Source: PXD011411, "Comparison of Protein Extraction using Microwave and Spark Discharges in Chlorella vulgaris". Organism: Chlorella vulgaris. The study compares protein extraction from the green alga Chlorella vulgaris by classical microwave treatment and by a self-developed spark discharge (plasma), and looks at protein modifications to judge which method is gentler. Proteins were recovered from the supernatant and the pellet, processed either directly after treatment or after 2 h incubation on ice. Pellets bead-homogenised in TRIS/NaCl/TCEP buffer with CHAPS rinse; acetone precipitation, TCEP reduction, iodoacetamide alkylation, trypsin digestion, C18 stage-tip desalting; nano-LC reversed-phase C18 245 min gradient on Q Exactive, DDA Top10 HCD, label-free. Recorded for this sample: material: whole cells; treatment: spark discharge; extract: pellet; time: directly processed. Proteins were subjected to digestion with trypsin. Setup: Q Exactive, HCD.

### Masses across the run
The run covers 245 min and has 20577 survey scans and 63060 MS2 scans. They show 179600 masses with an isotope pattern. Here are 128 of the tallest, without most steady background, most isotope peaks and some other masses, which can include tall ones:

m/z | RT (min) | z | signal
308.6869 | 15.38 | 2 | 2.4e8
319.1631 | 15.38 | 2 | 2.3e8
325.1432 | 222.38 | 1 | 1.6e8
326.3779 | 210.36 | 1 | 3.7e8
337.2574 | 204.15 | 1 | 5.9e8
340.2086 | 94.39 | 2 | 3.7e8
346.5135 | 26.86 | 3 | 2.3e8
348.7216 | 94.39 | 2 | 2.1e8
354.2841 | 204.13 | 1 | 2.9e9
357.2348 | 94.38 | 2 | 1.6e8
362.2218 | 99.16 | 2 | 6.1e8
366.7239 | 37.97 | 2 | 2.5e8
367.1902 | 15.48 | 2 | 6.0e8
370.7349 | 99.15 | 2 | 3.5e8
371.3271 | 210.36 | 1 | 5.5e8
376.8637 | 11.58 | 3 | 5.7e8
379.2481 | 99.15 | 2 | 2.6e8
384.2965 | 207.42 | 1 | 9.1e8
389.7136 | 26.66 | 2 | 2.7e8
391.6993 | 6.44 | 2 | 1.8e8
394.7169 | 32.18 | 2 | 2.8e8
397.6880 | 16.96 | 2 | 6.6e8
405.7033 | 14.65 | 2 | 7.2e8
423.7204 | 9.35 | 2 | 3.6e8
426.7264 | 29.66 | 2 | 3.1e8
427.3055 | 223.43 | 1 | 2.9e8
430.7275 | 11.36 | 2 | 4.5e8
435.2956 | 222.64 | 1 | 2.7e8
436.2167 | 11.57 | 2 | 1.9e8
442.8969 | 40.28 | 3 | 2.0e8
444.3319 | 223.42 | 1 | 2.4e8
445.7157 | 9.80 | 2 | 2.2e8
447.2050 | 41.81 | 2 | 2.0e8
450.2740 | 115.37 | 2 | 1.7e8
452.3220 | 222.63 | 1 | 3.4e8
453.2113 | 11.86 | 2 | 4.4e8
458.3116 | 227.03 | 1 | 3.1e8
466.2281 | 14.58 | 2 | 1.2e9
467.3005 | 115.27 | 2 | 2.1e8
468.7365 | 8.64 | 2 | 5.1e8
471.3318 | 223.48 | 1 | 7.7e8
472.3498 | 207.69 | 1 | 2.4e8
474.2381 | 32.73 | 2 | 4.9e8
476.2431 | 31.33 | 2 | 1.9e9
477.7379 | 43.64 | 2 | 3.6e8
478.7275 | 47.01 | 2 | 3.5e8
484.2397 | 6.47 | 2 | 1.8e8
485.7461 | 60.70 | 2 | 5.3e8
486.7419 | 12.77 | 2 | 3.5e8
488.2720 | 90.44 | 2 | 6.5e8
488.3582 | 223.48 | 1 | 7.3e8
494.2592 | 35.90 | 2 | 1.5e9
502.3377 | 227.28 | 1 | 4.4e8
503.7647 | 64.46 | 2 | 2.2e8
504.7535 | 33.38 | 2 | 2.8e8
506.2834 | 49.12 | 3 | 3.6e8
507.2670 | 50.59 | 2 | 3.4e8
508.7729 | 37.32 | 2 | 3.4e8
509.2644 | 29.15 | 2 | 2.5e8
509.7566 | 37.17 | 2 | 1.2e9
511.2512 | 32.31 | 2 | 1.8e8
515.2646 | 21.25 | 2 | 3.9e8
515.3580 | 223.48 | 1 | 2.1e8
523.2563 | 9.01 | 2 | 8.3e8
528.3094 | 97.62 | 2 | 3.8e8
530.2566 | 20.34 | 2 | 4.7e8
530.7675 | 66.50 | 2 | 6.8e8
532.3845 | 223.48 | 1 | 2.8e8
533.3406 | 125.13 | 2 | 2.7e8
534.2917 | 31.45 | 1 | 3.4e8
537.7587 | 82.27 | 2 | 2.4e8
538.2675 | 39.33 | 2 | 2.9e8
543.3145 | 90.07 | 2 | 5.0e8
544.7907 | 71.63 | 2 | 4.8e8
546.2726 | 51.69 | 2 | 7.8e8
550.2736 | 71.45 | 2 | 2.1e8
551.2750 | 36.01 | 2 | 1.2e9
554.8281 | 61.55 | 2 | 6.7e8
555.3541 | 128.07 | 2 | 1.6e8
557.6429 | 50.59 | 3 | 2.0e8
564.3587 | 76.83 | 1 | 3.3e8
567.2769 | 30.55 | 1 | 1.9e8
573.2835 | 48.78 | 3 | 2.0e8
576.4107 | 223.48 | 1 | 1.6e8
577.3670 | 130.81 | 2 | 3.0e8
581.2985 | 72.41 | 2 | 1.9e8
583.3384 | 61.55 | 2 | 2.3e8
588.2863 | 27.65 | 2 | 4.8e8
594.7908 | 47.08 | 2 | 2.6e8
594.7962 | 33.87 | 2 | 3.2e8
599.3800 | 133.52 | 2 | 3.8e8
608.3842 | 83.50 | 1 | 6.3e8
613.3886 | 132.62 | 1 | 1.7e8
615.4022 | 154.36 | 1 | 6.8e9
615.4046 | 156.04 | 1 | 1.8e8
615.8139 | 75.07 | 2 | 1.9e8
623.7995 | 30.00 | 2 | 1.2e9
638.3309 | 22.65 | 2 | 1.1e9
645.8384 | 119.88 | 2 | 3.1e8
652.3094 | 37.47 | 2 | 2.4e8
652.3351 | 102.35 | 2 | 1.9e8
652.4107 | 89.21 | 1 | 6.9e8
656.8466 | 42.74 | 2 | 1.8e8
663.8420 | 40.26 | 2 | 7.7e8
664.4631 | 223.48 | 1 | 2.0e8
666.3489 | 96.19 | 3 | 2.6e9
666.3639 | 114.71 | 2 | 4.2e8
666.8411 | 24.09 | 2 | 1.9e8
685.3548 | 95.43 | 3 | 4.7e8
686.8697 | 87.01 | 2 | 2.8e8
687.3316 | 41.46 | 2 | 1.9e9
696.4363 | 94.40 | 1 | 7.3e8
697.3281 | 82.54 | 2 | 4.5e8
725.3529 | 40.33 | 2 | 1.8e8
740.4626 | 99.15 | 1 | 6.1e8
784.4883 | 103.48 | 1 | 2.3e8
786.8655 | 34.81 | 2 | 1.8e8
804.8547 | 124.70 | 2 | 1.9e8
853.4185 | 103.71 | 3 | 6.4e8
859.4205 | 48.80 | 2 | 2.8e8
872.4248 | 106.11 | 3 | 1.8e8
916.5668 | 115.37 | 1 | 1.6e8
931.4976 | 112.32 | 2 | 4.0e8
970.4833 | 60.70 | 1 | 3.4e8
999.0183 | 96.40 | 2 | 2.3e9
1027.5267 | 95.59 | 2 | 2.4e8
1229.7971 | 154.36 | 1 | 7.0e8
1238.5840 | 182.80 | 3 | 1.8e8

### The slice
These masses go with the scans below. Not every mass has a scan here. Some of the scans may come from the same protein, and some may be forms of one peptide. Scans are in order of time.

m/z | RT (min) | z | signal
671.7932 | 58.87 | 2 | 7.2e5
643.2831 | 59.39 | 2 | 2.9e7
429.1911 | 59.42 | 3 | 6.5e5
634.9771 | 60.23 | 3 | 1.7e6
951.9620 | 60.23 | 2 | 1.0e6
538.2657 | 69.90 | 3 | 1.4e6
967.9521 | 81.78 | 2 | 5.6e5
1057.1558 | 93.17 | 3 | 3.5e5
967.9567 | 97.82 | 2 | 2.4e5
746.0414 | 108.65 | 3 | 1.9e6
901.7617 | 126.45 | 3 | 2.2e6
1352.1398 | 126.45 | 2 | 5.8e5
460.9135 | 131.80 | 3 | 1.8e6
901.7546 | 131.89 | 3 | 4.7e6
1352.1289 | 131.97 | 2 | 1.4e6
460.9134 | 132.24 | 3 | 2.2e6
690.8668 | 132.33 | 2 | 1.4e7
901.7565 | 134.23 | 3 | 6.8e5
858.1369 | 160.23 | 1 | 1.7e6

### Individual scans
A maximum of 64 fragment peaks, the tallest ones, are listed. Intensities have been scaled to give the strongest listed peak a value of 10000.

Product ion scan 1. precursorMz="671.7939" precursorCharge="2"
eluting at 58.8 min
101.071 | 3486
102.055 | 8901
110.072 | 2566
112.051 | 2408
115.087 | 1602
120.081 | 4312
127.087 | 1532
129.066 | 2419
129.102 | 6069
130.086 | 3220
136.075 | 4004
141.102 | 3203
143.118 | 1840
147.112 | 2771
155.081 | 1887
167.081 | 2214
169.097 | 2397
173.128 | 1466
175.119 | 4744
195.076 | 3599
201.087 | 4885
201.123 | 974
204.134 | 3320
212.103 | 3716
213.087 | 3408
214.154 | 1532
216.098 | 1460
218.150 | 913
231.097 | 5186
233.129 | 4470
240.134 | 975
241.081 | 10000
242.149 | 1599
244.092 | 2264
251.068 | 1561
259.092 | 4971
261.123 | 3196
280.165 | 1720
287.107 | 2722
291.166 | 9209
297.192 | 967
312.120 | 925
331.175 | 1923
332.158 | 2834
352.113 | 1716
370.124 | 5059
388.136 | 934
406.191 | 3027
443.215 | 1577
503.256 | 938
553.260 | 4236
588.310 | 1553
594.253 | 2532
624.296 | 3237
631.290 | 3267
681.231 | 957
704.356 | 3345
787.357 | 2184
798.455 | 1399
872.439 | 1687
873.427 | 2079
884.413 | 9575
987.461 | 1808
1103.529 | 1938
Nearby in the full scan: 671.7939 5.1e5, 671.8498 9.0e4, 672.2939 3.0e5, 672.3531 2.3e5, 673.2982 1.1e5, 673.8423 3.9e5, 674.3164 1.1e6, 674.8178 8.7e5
Sequences that fit: no confident match

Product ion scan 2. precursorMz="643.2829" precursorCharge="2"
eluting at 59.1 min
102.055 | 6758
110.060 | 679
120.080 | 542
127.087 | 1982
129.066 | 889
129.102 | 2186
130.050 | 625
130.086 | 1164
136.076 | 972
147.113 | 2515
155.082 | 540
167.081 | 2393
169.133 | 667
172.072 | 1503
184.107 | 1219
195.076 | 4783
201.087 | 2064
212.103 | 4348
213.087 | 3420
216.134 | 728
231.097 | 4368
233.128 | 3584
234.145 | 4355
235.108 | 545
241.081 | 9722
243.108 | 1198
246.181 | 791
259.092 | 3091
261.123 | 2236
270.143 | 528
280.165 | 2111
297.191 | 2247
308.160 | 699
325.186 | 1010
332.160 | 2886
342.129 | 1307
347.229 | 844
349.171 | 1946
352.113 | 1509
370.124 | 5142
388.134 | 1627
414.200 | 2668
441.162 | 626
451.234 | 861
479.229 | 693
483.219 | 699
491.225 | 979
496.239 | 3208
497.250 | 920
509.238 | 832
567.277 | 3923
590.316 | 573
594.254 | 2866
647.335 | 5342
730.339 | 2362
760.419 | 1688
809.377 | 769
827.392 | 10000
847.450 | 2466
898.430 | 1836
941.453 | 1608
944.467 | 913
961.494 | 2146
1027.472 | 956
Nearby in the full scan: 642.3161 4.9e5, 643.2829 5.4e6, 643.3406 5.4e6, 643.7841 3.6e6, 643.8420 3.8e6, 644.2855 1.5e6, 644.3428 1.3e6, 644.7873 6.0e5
Sequences that fit: {"EEEAPYAFDSK": "almost certain"}
Protein: Limiting CO2-inducible protein B/C beta carbonyic anhydrase domain-containing protein (D9Q98_008922, A0A9D4YT60)
Assignments:
102.055,a1
120.080,imm F
129.102,y1-H2O
130.086,y1-NH3
136.076,imm Y
147.113,y1
201.087,internal-EA
216.134,y2-H2O
231.097,a2
233.128,internal-PY-CO
234.145,y2
235.108,internal-YA
241.081,b2-H2O
259.092,b2
261.123,internal-PY
332.160,internal-APY
349.171,y3
370.124,b3-H2O
388.134,b3
414.200,y7^2+
441.162,b4-H2O
479.229,internal-PYAF
496.239,y4
567.277,y5
594.254,internal-PYAFD
730.339,y6
809.377,y7-H2O
827.392,y7
898.430,y8
1027.472,y9

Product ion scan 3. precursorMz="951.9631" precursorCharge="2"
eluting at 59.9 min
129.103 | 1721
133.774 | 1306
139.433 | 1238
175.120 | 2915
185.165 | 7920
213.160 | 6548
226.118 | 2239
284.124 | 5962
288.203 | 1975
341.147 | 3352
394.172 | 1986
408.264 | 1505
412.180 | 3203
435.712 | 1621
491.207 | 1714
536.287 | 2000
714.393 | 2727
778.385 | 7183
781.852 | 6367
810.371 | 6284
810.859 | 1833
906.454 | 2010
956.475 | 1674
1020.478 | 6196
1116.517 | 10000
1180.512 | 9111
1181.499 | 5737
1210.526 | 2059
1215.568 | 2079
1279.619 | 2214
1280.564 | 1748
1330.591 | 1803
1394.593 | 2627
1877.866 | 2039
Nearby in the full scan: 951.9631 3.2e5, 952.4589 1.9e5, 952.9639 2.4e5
Sequences that fit: {"LVAGPADVC[Carbamidomethyl]NQGGQTM[Oxidation]LR": "almost certain"}
Protein: Limiting CO2-inducible protein B/C beta carbonyic anhydrase domain-containing protein (D9Q98_008922, A0A9D4YT60)
Assignments:
175.120,y1
185.165,a2
213.160,b2
226.118,internal-AGP
284.124,internal-PAD
288.203,y2
341.147,internal-GPAD
536.287,y4
714.393,y7-CH4SO
778.385,y7
781.852,y14^2+
810.371,y15^2+
906.454,y8
1020.478,y9
1116.517,y10-CH4SO
1180.512,y10
1394.593,y12

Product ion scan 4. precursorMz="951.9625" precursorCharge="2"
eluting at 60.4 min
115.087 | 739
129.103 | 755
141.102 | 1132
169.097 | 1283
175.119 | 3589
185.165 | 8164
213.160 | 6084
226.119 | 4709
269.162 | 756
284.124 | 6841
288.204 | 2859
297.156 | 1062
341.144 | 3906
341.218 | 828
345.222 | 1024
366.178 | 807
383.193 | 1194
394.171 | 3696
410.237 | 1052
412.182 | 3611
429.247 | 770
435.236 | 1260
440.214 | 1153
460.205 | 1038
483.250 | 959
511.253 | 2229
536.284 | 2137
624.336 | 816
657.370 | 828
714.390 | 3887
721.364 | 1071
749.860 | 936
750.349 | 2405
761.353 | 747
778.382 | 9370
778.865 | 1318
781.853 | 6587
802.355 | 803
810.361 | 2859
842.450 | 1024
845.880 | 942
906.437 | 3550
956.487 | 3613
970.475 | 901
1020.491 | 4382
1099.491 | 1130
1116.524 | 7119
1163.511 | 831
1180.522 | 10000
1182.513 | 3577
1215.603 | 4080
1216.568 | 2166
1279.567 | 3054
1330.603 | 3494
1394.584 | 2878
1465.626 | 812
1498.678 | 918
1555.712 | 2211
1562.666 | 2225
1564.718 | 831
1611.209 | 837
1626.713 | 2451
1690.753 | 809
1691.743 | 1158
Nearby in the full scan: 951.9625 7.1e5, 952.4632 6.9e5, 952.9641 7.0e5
The same precursor as scan 3. Recurring here: that scan's y2, y4, y7, y8, y9, y10, y14^2+ and y15^2+.
Sequences that fit: {"LVAGPADVC[Carbamidomethyl]NQGGQTM[Oxidation]LR": "almost certain"}
Protein: Limiting CO2-inducible protein B/C beta carbonyic anhydrase domain-containing protein (D9Q98_008922, A0A9D4YT60)
Assignments:
141.102,internal-PA-CO
169.097,internal-PA
175.119,y1
185.165,a2
213.160,b2
226.119,internal-AGP
284.124,internal-PAD
288.204,y2
297.156,internal-AGPA
341.144,internal-GPAD
341.218,b4
383.193,internal-PADV
435.236,y3
536.284,y4
624.336,b7
714.390,y7-CH4SO
721.364,y6
761.353,y7-NH3
778.382,y7
781.853,y14^2+
810.361,y15^2+
842.450,y8-CH4SO
845.880,y16^2+
906.437,y8
956.487,y9-CH4SO
1020.491,y9
1163.511,y10-NH3
1180.522,y10
1279.567,y11
1330.603,y12-CH4SO
1465.626,y13
1555.712,y15-CH4SO
1690.753,y16
1691.743,y16 isotope

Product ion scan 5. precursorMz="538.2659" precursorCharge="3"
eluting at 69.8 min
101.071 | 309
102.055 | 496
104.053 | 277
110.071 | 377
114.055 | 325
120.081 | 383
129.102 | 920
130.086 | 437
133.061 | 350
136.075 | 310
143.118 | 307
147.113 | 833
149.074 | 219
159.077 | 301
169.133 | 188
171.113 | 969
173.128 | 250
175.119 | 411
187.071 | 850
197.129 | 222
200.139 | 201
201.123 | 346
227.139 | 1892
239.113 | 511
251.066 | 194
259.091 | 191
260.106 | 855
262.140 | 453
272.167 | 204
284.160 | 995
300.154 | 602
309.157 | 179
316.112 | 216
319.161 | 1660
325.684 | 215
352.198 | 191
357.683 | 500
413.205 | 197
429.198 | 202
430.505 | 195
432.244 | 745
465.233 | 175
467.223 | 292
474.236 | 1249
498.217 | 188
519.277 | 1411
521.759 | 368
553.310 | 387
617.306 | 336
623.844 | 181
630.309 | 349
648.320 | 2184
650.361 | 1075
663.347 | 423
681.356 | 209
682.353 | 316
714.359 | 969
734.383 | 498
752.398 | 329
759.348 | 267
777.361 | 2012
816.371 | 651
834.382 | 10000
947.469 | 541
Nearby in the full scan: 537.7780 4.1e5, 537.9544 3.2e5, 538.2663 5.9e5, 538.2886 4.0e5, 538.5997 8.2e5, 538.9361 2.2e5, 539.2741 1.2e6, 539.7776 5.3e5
Sequences that fit: {"THIDLTAM[Oxidation]PPM[Oxidation]TPR": "highly likely"}
Protein: Limiting CO2-inducible protein B/C beta carbonyic anhydrase domain-containing protein (D9Q98_008922, A0A9D4YT60)
Assignments:
104.053,imm M
110.071,imm H
175.119,y1
239.113,b2
300.154,y5-H2O^2+
309.157,y5^2+
325.684,y6-CH4SO^2+
352.198,b3
357.683,y6^2+
467.223,b4
553.310,y5-CH4SO
617.306,y5
650.361,y6-CH4SO
663.347,b6-H2O
681.356,b6
714.359,y6
734.383,b7-H2O
752.398,b7

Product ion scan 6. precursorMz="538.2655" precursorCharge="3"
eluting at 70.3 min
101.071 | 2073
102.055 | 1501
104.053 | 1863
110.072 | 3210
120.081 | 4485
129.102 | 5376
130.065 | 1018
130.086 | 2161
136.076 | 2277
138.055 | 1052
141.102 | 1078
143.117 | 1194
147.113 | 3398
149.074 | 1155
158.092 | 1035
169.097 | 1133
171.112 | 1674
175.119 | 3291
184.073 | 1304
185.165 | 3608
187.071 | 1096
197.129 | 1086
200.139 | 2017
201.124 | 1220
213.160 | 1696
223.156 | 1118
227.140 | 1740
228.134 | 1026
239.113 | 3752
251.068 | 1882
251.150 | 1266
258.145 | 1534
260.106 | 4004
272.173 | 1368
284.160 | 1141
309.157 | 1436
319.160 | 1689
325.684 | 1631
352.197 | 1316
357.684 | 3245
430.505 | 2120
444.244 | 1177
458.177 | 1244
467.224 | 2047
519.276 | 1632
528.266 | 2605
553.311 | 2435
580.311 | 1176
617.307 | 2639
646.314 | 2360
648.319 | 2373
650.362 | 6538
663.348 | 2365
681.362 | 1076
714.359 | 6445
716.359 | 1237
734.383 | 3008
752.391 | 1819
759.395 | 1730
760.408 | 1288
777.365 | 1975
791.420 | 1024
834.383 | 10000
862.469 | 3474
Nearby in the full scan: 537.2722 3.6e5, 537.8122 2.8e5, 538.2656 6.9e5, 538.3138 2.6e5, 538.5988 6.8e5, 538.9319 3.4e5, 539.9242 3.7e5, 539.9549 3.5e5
The same precursor as scan 5. Recurring here: that scan's b4, b6, b7, y1, y5, y5^2+, y6 and y6^2+.
Sequences that fit: {"THIDLTAM[Oxidation]PPM[Oxidation]TPR": "almost certain"}
Protein: Limiting CO2-inducible protein B/C beta carbonyic anhydrase domain-containing protein (D9Q98_008922, A0A9D4YT60)
Assignments:
104.053,imm M
110.072,imm H
158.092,y1-NH3
175.119,y1
239.113,b2
272.173,y2
309.157,y5^2+
325.684,y6-CH4SO^2+
352.197,b3
357.684,y6^2+
467.224,b4
553.311,y5-CH4SO
580.311,b5
617.307,y5
650.362,y6-CH4SO
663.348,b6-H2O
681.362,b6
714.359,y6
734.383,b7-H2O
752.391,b7

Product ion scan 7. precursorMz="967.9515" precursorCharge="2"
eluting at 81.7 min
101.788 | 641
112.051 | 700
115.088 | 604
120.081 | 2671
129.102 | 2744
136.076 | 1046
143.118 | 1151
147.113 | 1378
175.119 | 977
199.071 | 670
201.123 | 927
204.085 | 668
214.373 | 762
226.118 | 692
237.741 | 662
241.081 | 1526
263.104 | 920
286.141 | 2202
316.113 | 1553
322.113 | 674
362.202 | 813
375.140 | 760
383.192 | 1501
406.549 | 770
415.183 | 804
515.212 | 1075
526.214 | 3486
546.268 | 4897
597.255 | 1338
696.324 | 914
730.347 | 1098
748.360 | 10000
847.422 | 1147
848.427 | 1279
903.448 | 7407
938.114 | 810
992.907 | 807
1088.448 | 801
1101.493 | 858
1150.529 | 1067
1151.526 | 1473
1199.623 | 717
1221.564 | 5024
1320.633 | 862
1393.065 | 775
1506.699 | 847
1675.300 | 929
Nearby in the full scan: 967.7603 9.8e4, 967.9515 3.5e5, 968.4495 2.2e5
Sequences that fit: {"EEGLDAVASTDVPSW[Oxidation]QSK": "more likely than not"}
Protein: Limiting CO2-inducible protein B/C beta carbonyic anhydrase domain-containing protein (D9Q98_008922, A0A9D4YT60), if the peptide is right
Assignments:
129.102,y1-H2O
147.113,y1
241.081,b2-H2O
286.141,internal-GLD
316.113,b3
362.202,y3
415.183,internal-EGLD
526.214,b5-H2O
546.268,y4-H2O
597.255,b6-H2O
696.324,b7-H2O
730.347,y6-H2O
748.360,y6
847.422,y7
1150.529,y10
1151.526,y10 isotope
1221.564,y11
1320.633,y12
1506.699,y14

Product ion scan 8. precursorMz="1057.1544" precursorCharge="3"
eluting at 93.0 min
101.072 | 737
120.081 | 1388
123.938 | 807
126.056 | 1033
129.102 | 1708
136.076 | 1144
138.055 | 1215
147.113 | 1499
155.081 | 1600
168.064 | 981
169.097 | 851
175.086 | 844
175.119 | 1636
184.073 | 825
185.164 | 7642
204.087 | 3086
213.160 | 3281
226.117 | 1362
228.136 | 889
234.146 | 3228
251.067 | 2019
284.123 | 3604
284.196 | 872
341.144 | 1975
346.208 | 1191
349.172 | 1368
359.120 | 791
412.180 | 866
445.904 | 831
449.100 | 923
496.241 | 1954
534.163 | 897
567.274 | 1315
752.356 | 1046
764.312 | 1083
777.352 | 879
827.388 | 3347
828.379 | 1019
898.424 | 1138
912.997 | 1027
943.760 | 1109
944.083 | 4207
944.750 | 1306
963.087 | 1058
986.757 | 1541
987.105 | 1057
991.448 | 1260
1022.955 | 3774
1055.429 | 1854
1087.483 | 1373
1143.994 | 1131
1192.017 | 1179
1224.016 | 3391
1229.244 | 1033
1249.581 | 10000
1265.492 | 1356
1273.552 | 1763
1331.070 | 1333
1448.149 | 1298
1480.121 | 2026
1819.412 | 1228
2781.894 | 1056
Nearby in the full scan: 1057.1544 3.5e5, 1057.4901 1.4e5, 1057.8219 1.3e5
Compared with scan 2, the neutral mass is about 1883.89 Da heavier. Shared peaks include that scan's y1, y2, y3, y4, y5, y7 and y8.
Sequences that fit: {"LVAGPADVC[Carbamidomethyl]NQGGQTM[Oxidation]LREEEAPYAFDSK": "highly likely"}
Protein: Limiting CO2-inducible protein B/C beta carbonyic anhydrase domain-containing protein (D9Q98_008922, A0A9D4YT60)
Assignments:
101.072,imm Q
120.081,imm F
129.102,y1-H2O
136.076,imm Y
147.113,y1
175.086,y3^2+
185.164,a2
213.160,b2
226.117,internal-AGP
234.146,y2
284.123,internal-PAD
284.196,b3
341.144,internal-GPAD
349.172,y3
496.241,y4
567.274,y5
827.388,y7
898.424,y8
1022.955,y18^2+
1143.994,y20^2+
1224.016,y21^2+
1273.552,y22^2+
1331.070,y23^2+

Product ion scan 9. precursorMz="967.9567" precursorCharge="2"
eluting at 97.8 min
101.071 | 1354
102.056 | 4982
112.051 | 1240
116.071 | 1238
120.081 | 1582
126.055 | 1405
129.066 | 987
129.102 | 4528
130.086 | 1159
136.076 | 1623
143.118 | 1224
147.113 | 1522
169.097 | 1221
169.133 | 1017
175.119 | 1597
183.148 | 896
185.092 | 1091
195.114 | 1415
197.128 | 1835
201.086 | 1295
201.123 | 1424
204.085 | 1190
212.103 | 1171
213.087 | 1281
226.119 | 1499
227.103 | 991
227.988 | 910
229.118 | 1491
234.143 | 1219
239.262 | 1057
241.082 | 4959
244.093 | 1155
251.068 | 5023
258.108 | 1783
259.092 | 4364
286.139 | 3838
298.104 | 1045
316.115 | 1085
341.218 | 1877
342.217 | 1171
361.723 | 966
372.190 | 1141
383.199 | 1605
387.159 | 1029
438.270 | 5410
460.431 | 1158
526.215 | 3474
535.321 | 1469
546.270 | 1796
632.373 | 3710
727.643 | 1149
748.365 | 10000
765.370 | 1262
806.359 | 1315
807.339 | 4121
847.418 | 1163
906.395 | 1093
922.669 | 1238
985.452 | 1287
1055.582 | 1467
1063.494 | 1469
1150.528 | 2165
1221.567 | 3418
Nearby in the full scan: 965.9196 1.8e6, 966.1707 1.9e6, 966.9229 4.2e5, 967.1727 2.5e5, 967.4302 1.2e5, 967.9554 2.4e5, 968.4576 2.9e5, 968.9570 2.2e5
Sequences that fit: {"EEGLDAVASTDVPSW[Oxidation]QSK": "more likely than not"}
Protein: Limiting CO2-inducible protein B/C beta carbonyic anhydrase domain-containing protein (D9Q98_008922, A0A9D4YT60), if the peptide is right
Assignments:
101.071,imm Q
102.056,a1
129.102,y1-H2O
130.086,y1-NH3
147.113,y1
234.143,y2
241.082,b2-H2O
259.092,b2
286.139,internal-GLD
298.104,b3-H2O
316.115,b3
526.215,b5-H2O
546.270,y4-H2O
748.365,y6
847.418,y7
1063.494,y9
1150.528,y10
1221.567,y11

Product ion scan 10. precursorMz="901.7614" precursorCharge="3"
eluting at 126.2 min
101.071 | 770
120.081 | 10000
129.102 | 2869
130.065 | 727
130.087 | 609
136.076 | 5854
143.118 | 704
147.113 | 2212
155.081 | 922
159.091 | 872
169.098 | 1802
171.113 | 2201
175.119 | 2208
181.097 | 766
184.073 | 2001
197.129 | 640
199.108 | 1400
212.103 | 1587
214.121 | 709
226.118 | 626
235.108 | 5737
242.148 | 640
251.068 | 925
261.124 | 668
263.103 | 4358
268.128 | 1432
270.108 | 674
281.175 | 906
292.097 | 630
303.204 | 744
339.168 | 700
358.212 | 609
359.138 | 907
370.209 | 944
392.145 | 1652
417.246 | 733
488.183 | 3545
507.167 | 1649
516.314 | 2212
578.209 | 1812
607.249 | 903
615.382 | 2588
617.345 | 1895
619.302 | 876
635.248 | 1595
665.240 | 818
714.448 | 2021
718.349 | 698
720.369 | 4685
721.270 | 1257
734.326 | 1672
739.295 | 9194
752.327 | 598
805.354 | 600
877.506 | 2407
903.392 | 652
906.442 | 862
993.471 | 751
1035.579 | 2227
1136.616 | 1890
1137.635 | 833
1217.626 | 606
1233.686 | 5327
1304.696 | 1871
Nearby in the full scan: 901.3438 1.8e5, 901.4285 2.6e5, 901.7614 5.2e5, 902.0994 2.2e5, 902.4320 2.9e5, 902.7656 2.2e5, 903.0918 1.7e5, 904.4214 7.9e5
Sequences that fit: {"DFEDASPNM[Oxidation]EFVAPTSAYVVVNGVK via the M+1 peak": "highly likely"}
Protein: Limiting CO2-inducible protein B/C beta carbonyic anhydrase domain-containing protein (D9Q98_008922, A0A9D4YT60)
Assignments:
120.081,imm F
129.102,y1-H2O
130.087,y1-NH3
136.076,imm Y
143.118,internal-VA-CO
147.113,y1
169.098,internal-AP
171.113,internal-VA
181.097,internal-PT-H2O
199.108,internal-PT
212.103,internal-PN
214.121,internal-VN
235.108,a2
263.103,b2
303.204,y3
359.138,internal-PNM[Oxidation]
370.209,internal-VVNG
392.145,b3
417.246,y4
488.183,internal-PNM[Oxidation]E
507.167,b4
516.314,y5
578.209,b5
615.382,y6
617.345,y12^2+
635.248,internal-PNM[Oxidation]EF
665.240,b6
714.448,y7
877.506,y8
1035.579,y10
1233.686,y12

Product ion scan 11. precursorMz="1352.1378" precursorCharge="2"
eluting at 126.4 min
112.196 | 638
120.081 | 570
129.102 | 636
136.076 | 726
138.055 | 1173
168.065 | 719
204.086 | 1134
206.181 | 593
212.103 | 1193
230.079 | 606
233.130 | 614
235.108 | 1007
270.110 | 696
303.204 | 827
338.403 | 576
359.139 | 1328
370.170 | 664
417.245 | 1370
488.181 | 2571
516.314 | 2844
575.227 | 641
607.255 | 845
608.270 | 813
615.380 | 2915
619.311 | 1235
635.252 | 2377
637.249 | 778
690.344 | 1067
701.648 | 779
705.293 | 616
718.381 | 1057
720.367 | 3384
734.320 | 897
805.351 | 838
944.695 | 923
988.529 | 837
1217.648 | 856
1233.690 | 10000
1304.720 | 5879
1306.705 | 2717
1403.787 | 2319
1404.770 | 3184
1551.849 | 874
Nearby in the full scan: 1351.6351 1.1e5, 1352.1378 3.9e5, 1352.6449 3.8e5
Sequences that fit: {"DFEDASPNM[Oxidation]EFVAPTSAYVVVNGVK via the M+1 peak": "highly likely"}
Protein: Limiting CO2-inducible protein B/C beta carbonyic anhydrase domain-containing protein (D9Q98_008922, A0A9D4YT60)
Assignments:
120.081,imm F
129.102,y1-H2O
136.076,imm Y
212.103,internal-PN
235.108,a2
303.204,y3
359.139,internal-PNM[Oxidation]
370.170,internal-ASPN
417.245,y4
488.181,internal-PNM[Oxidation]E
516.314,y5
615.380,y6
619.311,internal-PTSAYV
635.252,internal-PNM[Oxidation]EF
734.320,internal-PNM[Oxidation]EFV
1233.690,y12
1304.720,y13
1403.787,y14

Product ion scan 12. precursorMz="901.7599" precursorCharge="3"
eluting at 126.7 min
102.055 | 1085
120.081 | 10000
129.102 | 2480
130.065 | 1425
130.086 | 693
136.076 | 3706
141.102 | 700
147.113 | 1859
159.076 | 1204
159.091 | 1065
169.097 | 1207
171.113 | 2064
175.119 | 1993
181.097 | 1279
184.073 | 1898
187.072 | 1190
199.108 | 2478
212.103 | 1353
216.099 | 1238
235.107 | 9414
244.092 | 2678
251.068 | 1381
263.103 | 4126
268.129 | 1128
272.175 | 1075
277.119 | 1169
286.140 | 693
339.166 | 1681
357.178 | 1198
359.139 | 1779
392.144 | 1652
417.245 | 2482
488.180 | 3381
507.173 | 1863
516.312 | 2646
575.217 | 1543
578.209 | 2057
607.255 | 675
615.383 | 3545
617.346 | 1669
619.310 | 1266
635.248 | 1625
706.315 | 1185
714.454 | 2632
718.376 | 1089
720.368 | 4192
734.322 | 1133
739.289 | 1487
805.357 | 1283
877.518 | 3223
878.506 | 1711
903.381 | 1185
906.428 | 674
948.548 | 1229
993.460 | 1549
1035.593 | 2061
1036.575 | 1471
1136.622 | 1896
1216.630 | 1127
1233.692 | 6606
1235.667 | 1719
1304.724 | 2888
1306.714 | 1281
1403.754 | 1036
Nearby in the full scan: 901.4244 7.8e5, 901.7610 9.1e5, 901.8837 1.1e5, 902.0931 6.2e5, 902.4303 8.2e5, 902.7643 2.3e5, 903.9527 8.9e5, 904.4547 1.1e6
Sequences that fit: {"DFEDASPNM[Oxidation]EFVAPTSAYVVVNGVK via the M+1 peak": "highly likely"}
Protein: Limiting CO2-inducible protein B/C beta carbonyic anhydrase domain-containing protein (D9Q98_008922, A0A9D4YT60)
Assignments:
102.055,imm E
120.081,imm F
129.102,y1-H2O
130.086,y1-NH3
136.076,imm Y
141.102,internal-AP-CO
147.113,y1
159.076,internal-AS
169.097,internal-AP
171.113,internal-VA
181.097,internal-PT-H2O
187.072,internal-DA
199.108,internal-PT
212.103,internal-PN
235.107,a2
263.103,b2
268.129,internal-PTS-H2O
277.119,internal-FE
286.140,internal-PTS
357.178,internal-APTS
359.139,internal-PNM[Oxidation]
392.144,b3
417.245,y4
488.180,internal-PNM[Oxidation]E
507.173,b4
516.312,y5
578.209,b5
615.383,y6
617.346,y12^2+
619.310,internal-PTSAYV
635.248,internal-PNM[Oxidation]EF
714.454,y7
734.322,internal-PNM[Oxidation]EFV
877.518,y8
948.548,y9
1035.593,y10
1136.622,y11
1233.692,y12
1304.724,y13

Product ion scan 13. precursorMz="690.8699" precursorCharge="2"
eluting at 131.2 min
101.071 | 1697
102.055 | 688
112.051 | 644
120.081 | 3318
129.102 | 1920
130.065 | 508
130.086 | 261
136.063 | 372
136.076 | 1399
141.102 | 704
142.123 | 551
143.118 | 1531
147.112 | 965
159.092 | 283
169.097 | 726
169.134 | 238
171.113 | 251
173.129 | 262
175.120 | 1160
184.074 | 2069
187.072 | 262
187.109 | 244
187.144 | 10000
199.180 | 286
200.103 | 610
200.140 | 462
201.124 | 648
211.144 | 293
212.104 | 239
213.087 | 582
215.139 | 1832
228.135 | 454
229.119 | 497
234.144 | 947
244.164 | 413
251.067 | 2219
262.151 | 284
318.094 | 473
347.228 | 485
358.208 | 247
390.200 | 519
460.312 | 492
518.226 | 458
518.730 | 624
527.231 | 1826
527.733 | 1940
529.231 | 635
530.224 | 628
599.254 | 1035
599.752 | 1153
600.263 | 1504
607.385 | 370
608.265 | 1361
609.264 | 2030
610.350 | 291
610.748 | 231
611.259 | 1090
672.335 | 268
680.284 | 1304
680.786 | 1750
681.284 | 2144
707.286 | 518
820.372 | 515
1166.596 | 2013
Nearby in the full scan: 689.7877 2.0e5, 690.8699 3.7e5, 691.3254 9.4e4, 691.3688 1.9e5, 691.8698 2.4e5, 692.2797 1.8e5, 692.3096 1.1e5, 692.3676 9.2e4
Sequences that fit: {"TISDDLEFLISK": "highly likely"}
Protein: Limiting CO2-inducible protein B/C beta carbonyic anhydrase domain-containing protein (D9Q98_008922, A0A9D4YT60)
Assignments:
102.055,imm E
120.081,imm F
129.102,y1-H2O
130.086,y1-NH3
147.112,y1
187.144,a2
215.139,b2
234.144,y2
318.094,internal-SDD
347.228,y3
390.200,internal-LEF
460.312,y4
607.385,y5
1166.596,y10

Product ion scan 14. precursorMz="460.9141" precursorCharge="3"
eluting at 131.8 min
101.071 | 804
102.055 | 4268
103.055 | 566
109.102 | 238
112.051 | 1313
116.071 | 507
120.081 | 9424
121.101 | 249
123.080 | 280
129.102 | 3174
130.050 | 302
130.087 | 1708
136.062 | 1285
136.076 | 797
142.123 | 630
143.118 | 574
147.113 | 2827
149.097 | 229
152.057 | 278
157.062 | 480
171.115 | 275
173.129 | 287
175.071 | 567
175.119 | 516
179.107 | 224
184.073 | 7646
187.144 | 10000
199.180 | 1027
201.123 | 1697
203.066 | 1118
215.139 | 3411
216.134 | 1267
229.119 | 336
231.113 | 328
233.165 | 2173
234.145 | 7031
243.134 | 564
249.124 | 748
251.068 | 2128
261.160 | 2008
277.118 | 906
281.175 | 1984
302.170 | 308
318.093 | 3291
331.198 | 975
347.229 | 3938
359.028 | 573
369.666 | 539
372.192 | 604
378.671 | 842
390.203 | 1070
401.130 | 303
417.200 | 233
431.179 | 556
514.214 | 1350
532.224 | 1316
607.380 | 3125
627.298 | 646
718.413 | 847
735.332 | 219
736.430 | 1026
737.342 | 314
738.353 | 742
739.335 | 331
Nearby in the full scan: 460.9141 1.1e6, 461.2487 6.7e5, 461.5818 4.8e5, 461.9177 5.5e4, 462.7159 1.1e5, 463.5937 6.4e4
Same neutral mass as scan 13, in a different charge state. The peaks in common include that scan's b2, y1, y2, y3 and y5.
Sequences that fit: {"TISDDLEFLISK": "almost certain"}
Protein: Limiting CO2-inducible protein B/C beta carbonyic anhydrase domain-containing protein (D9Q98_008922, A0A9D4YT60)
Assignments:
102.055,imm E
120.081,imm F
129.102,y1-H2O
130.087,y1-NH3
147.113,y1
173.129,internal-IS-CO
175.071,internal-SD-CO
187.144,a2
201.123,internal-IS
203.066,internal-SD
215.139,b2
216.134,y2-H2O
229.119,internal-DL
233.165,internal-FL-CO
234.145,y2
243.134,internal-LE
249.124,internal-EF-CO
261.160,internal-FL
277.118,internal-EF
302.170,b3
318.093,internal-SDD
347.229,y3
372.192,internal-LEF-H2O
390.203,internal-LEF
417.200,b4
431.179,internal-ISDD
514.214,b5-H2O
532.224,b5
607.380,y5
627.298,b6-H2O
718.413,y6-H2O
736.430,y6

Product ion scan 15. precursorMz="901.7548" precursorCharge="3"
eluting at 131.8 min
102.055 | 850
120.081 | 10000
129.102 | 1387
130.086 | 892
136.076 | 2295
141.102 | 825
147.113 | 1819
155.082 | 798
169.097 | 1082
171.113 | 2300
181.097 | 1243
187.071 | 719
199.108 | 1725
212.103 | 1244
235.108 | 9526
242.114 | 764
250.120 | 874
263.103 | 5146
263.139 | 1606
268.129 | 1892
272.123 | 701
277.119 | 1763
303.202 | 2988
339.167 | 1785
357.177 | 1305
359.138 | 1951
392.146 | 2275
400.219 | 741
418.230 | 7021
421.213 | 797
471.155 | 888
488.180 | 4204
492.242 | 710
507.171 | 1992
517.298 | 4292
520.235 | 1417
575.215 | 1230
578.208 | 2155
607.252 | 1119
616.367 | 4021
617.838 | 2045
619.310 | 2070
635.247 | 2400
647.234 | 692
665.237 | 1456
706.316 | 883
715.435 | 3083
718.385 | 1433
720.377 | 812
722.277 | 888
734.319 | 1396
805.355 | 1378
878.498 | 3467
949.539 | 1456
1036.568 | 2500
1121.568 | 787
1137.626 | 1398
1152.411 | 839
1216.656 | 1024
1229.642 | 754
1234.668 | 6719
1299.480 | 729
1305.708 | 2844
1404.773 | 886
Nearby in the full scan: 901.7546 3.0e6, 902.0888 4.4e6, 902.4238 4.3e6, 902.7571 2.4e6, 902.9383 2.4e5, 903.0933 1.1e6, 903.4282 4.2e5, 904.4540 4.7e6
Sequences that fit: {"DFEDASPNM[Oxidation]EFVAPTSAYVVVN[Deamidated]GVK": "highly likely"}
Protein: Limiting CO2-inducible protein B/C beta carbonyic anhydrase domain-containing protein (D9Q98_008922, A0A9D4YT60)
Assignments:
102.055,imm E
120.081,imm F
129.102,y1-H2O
130.086,y1-NH3
136.076,imm Y
141.102,internal-AP-CO
147.113,y1
169.097,internal-AP
171.113,internal-VA
181.097,internal-PT-H2O
187.071,internal-DA
199.108,internal-PT
212.103,internal-PN
235.108,a2
263.103,b2
263.139,internal-YV
272.123,internal-VN[Deamidated]G
277.119,internal-FE
303.202,y3
357.177,internal-APTS
359.138,internal-PNM[Oxidation]
392.146,b3
400.219,y4-H2O
418.230,y4
488.180,internal-PNM[Oxidation]E
507.171,b4
517.298,y5
578.208,b5
616.367,y6
617.838,y12^2+
619.310,internal-PTSAYV
635.247,internal-PNM[Oxidation]EF
647.234,b6-H2O
665.237,b6
715.435,y7
734.319,internal-PNM[Oxidation]EFV
878.498,y8
949.539,y9
1036.568,y10
1152.411,b10
1216.656,y12-H2O
1234.668,y12
1299.480,b11
1305.708,y13
1404.773,y14

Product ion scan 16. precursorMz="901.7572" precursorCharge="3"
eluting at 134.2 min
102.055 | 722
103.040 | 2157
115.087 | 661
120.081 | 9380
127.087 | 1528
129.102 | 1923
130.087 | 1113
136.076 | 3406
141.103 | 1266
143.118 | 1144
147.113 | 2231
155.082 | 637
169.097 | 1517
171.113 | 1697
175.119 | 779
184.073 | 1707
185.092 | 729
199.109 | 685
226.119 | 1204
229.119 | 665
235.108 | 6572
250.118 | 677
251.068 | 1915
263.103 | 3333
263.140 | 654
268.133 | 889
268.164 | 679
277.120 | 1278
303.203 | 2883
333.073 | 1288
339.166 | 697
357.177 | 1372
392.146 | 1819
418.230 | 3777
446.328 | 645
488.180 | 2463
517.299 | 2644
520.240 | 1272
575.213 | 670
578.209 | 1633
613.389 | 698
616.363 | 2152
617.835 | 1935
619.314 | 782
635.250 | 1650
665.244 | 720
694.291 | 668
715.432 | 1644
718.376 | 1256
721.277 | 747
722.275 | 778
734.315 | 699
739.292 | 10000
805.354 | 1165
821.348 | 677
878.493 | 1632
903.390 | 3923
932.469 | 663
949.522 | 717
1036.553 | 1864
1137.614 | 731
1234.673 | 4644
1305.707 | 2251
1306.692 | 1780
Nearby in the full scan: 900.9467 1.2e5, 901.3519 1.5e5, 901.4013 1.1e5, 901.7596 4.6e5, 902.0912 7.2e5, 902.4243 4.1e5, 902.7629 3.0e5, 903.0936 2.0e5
Same precursor as scan 15, but 2 min later. Recurring here: that scan's y6, y7, y8, y9, y10, y12, y12^2+ and y13.
Sequences that fit: {"DFEDASPNM[Oxidation]EFVAPTSAYVVVN[Deamidated]GVK": "highly likely"}
Protein: Limiting CO2-inducible protein B/C beta carbonyic anhydrase domain-containing protein (D9Q98_008922, A0A9D4YT60)
Assignments:
102.055,imm E
120.081,imm F
129.102,y1-H2O
130.087,y1-NH3
136.076,imm Y
141.103,internal-AP-CO
143.118,internal-VA-CO
147.113,y1
169.097,internal-AP
171.113,internal-VA
185.092,internal-SP
199.109,internal-PT
235.108,a2
263.103,b2
263.140,internal-YV
268.164,internal-VAP
277.120,internal-FE
303.203,y3
357.177,internal-APTS
392.146,b3
418.230,y4
488.180,internal-PNM[Oxidation]E
517.299,y5
520.240,internal-PTSAY
578.209,b5
616.363,y6
617.835,y12^2+
635.250,internal-PNM[Oxidation]EF
665.244,b6
715.432,y7
734.315,internal-PNM[Oxidation]EFV
878.493,y8
949.522,y9
1036.553,y10
1137.614,y11
1234.673,y12
1305.707,y13

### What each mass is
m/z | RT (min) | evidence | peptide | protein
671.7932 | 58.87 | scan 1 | unknown | -
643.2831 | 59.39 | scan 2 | EEEAPYAFDSK | Limiting CO2-inducible protein B/C beta carbonyic anhydrase domain-containing protein (A0A9D4YT60)
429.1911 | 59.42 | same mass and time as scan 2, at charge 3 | EEEAPYAFDSK | Limiting CO2-inducible protein B/C beta carbonyic anhydrase domain-containing protein (A0A9D4YT60)
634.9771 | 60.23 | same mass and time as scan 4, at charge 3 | LVAGPADVC[Carbamidomethyl]NQGGQTM[Oxidation]LR | Limiting CO2-inducible protein B/C beta carbonyic anhydrase domain-containing protein (A0A9D4YT60)
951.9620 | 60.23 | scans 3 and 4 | LVAGPADVC[Carbamidomethyl]NQGGQTM[Oxidation]LR | Limiting CO2-inducible protein B/C beta carbonyic anhydrase domain-containing protein (A0A9D4YT60)
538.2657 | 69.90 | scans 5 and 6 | THIDLTAM[Oxidation]PPM[Oxidation]TPR | Limiting CO2-inducible protein B/C beta carbonyic anhydrase domain-containing protein (A0A9D4YT60)
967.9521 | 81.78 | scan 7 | EEGLDAVASTDVPSW[Oxidation]QSK (uncertain) | Limiting CO2-inducible protein B/C beta carbonyic anhydrase domain-containing protein (A0A9D4YT60), if the peptide is right
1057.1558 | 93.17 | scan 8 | LVAGPADVC[Carbamidomethyl]NQGGQTM[Oxidation]LREEEAPYAFDSK | Limiting CO2-inducible protein B/C beta carbonyic anhydrase domain-containing protein (A0A9D4YT60)
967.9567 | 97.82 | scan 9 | EEGLDAVASTDVPSW[Oxidation]QSK (uncertain) | Limiting CO2-inducible protein B/C beta carbonyic anhydrase domain-containing protein (A0A9D4YT60), if the peptide is right
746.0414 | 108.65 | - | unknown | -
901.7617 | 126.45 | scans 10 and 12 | DFEDASPNM[Oxidation]EFVAPTSAYVVVNGVK via the M+1 peak | Limiting CO2-inducible protein B/C beta carbonyic anhydrase domain-containing protein (A0A9D4YT60)
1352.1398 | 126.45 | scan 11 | DFEDASPNM[Oxidation]EFVAPTSAYVVVNGVK via the M+1 peak | Limiting CO2-inducible protein B/C beta carbonyic anhydrase domain-containing protein (A0A9D4YT60)
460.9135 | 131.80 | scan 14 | TISDDLEFLISK | Limiting CO2-inducible protein B/C beta carbonyic anhydrase domain-containing protein (A0A9D4YT60)
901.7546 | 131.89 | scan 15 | DFEDASPNM[Oxidation]EFVAPTSAYVVVN[Deamidated]GVK | Limiting CO2-inducible protein B/C beta carbonyic anhydrase domain-containing protein (A0A9D4YT60)
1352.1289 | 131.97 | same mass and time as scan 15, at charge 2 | DFEDASPNM[Oxidation]EFVAPTSAYVVVN[Deamidated]GVK | Limiting CO2-inducible protein B/C beta carbonyic anhydrase domain-containing protein (A0A9D4YT60)
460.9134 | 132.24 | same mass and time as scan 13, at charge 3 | TISDDLEFLISK | Limiting CO2-inducible protein B/C beta carbonyic anhydrase domain-containing protein (A0A9D4YT60)
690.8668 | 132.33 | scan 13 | TISDDLEFLISK | Limiting CO2-inducible protein B/C beta carbonyic anhydrase domain-containing protein (A0A9D4YT60)
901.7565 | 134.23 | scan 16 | DFEDASPNM[Oxidation]EFVAPTSAYVVVN[Deamidated]GVK | Limiting CO2-inducible protein B/C beta carbonyic anhydrase domain-containing protein (A0A9D4YT60)
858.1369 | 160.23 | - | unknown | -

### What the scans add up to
- Scans 2, 3, 4, 5, 6, 8, 10, 11, 12, 13, 14, 15 and 16: 6 peptides of Limiting CO2-inducible protein B/C beta carbonyic anhydrase domain-containing protein (D9Q98_008922, A0A9D4YT60). These scans cover residues 312-323, 346-384 and 388-416 of its 497 residues. Scans 7 and 9 may belong here too.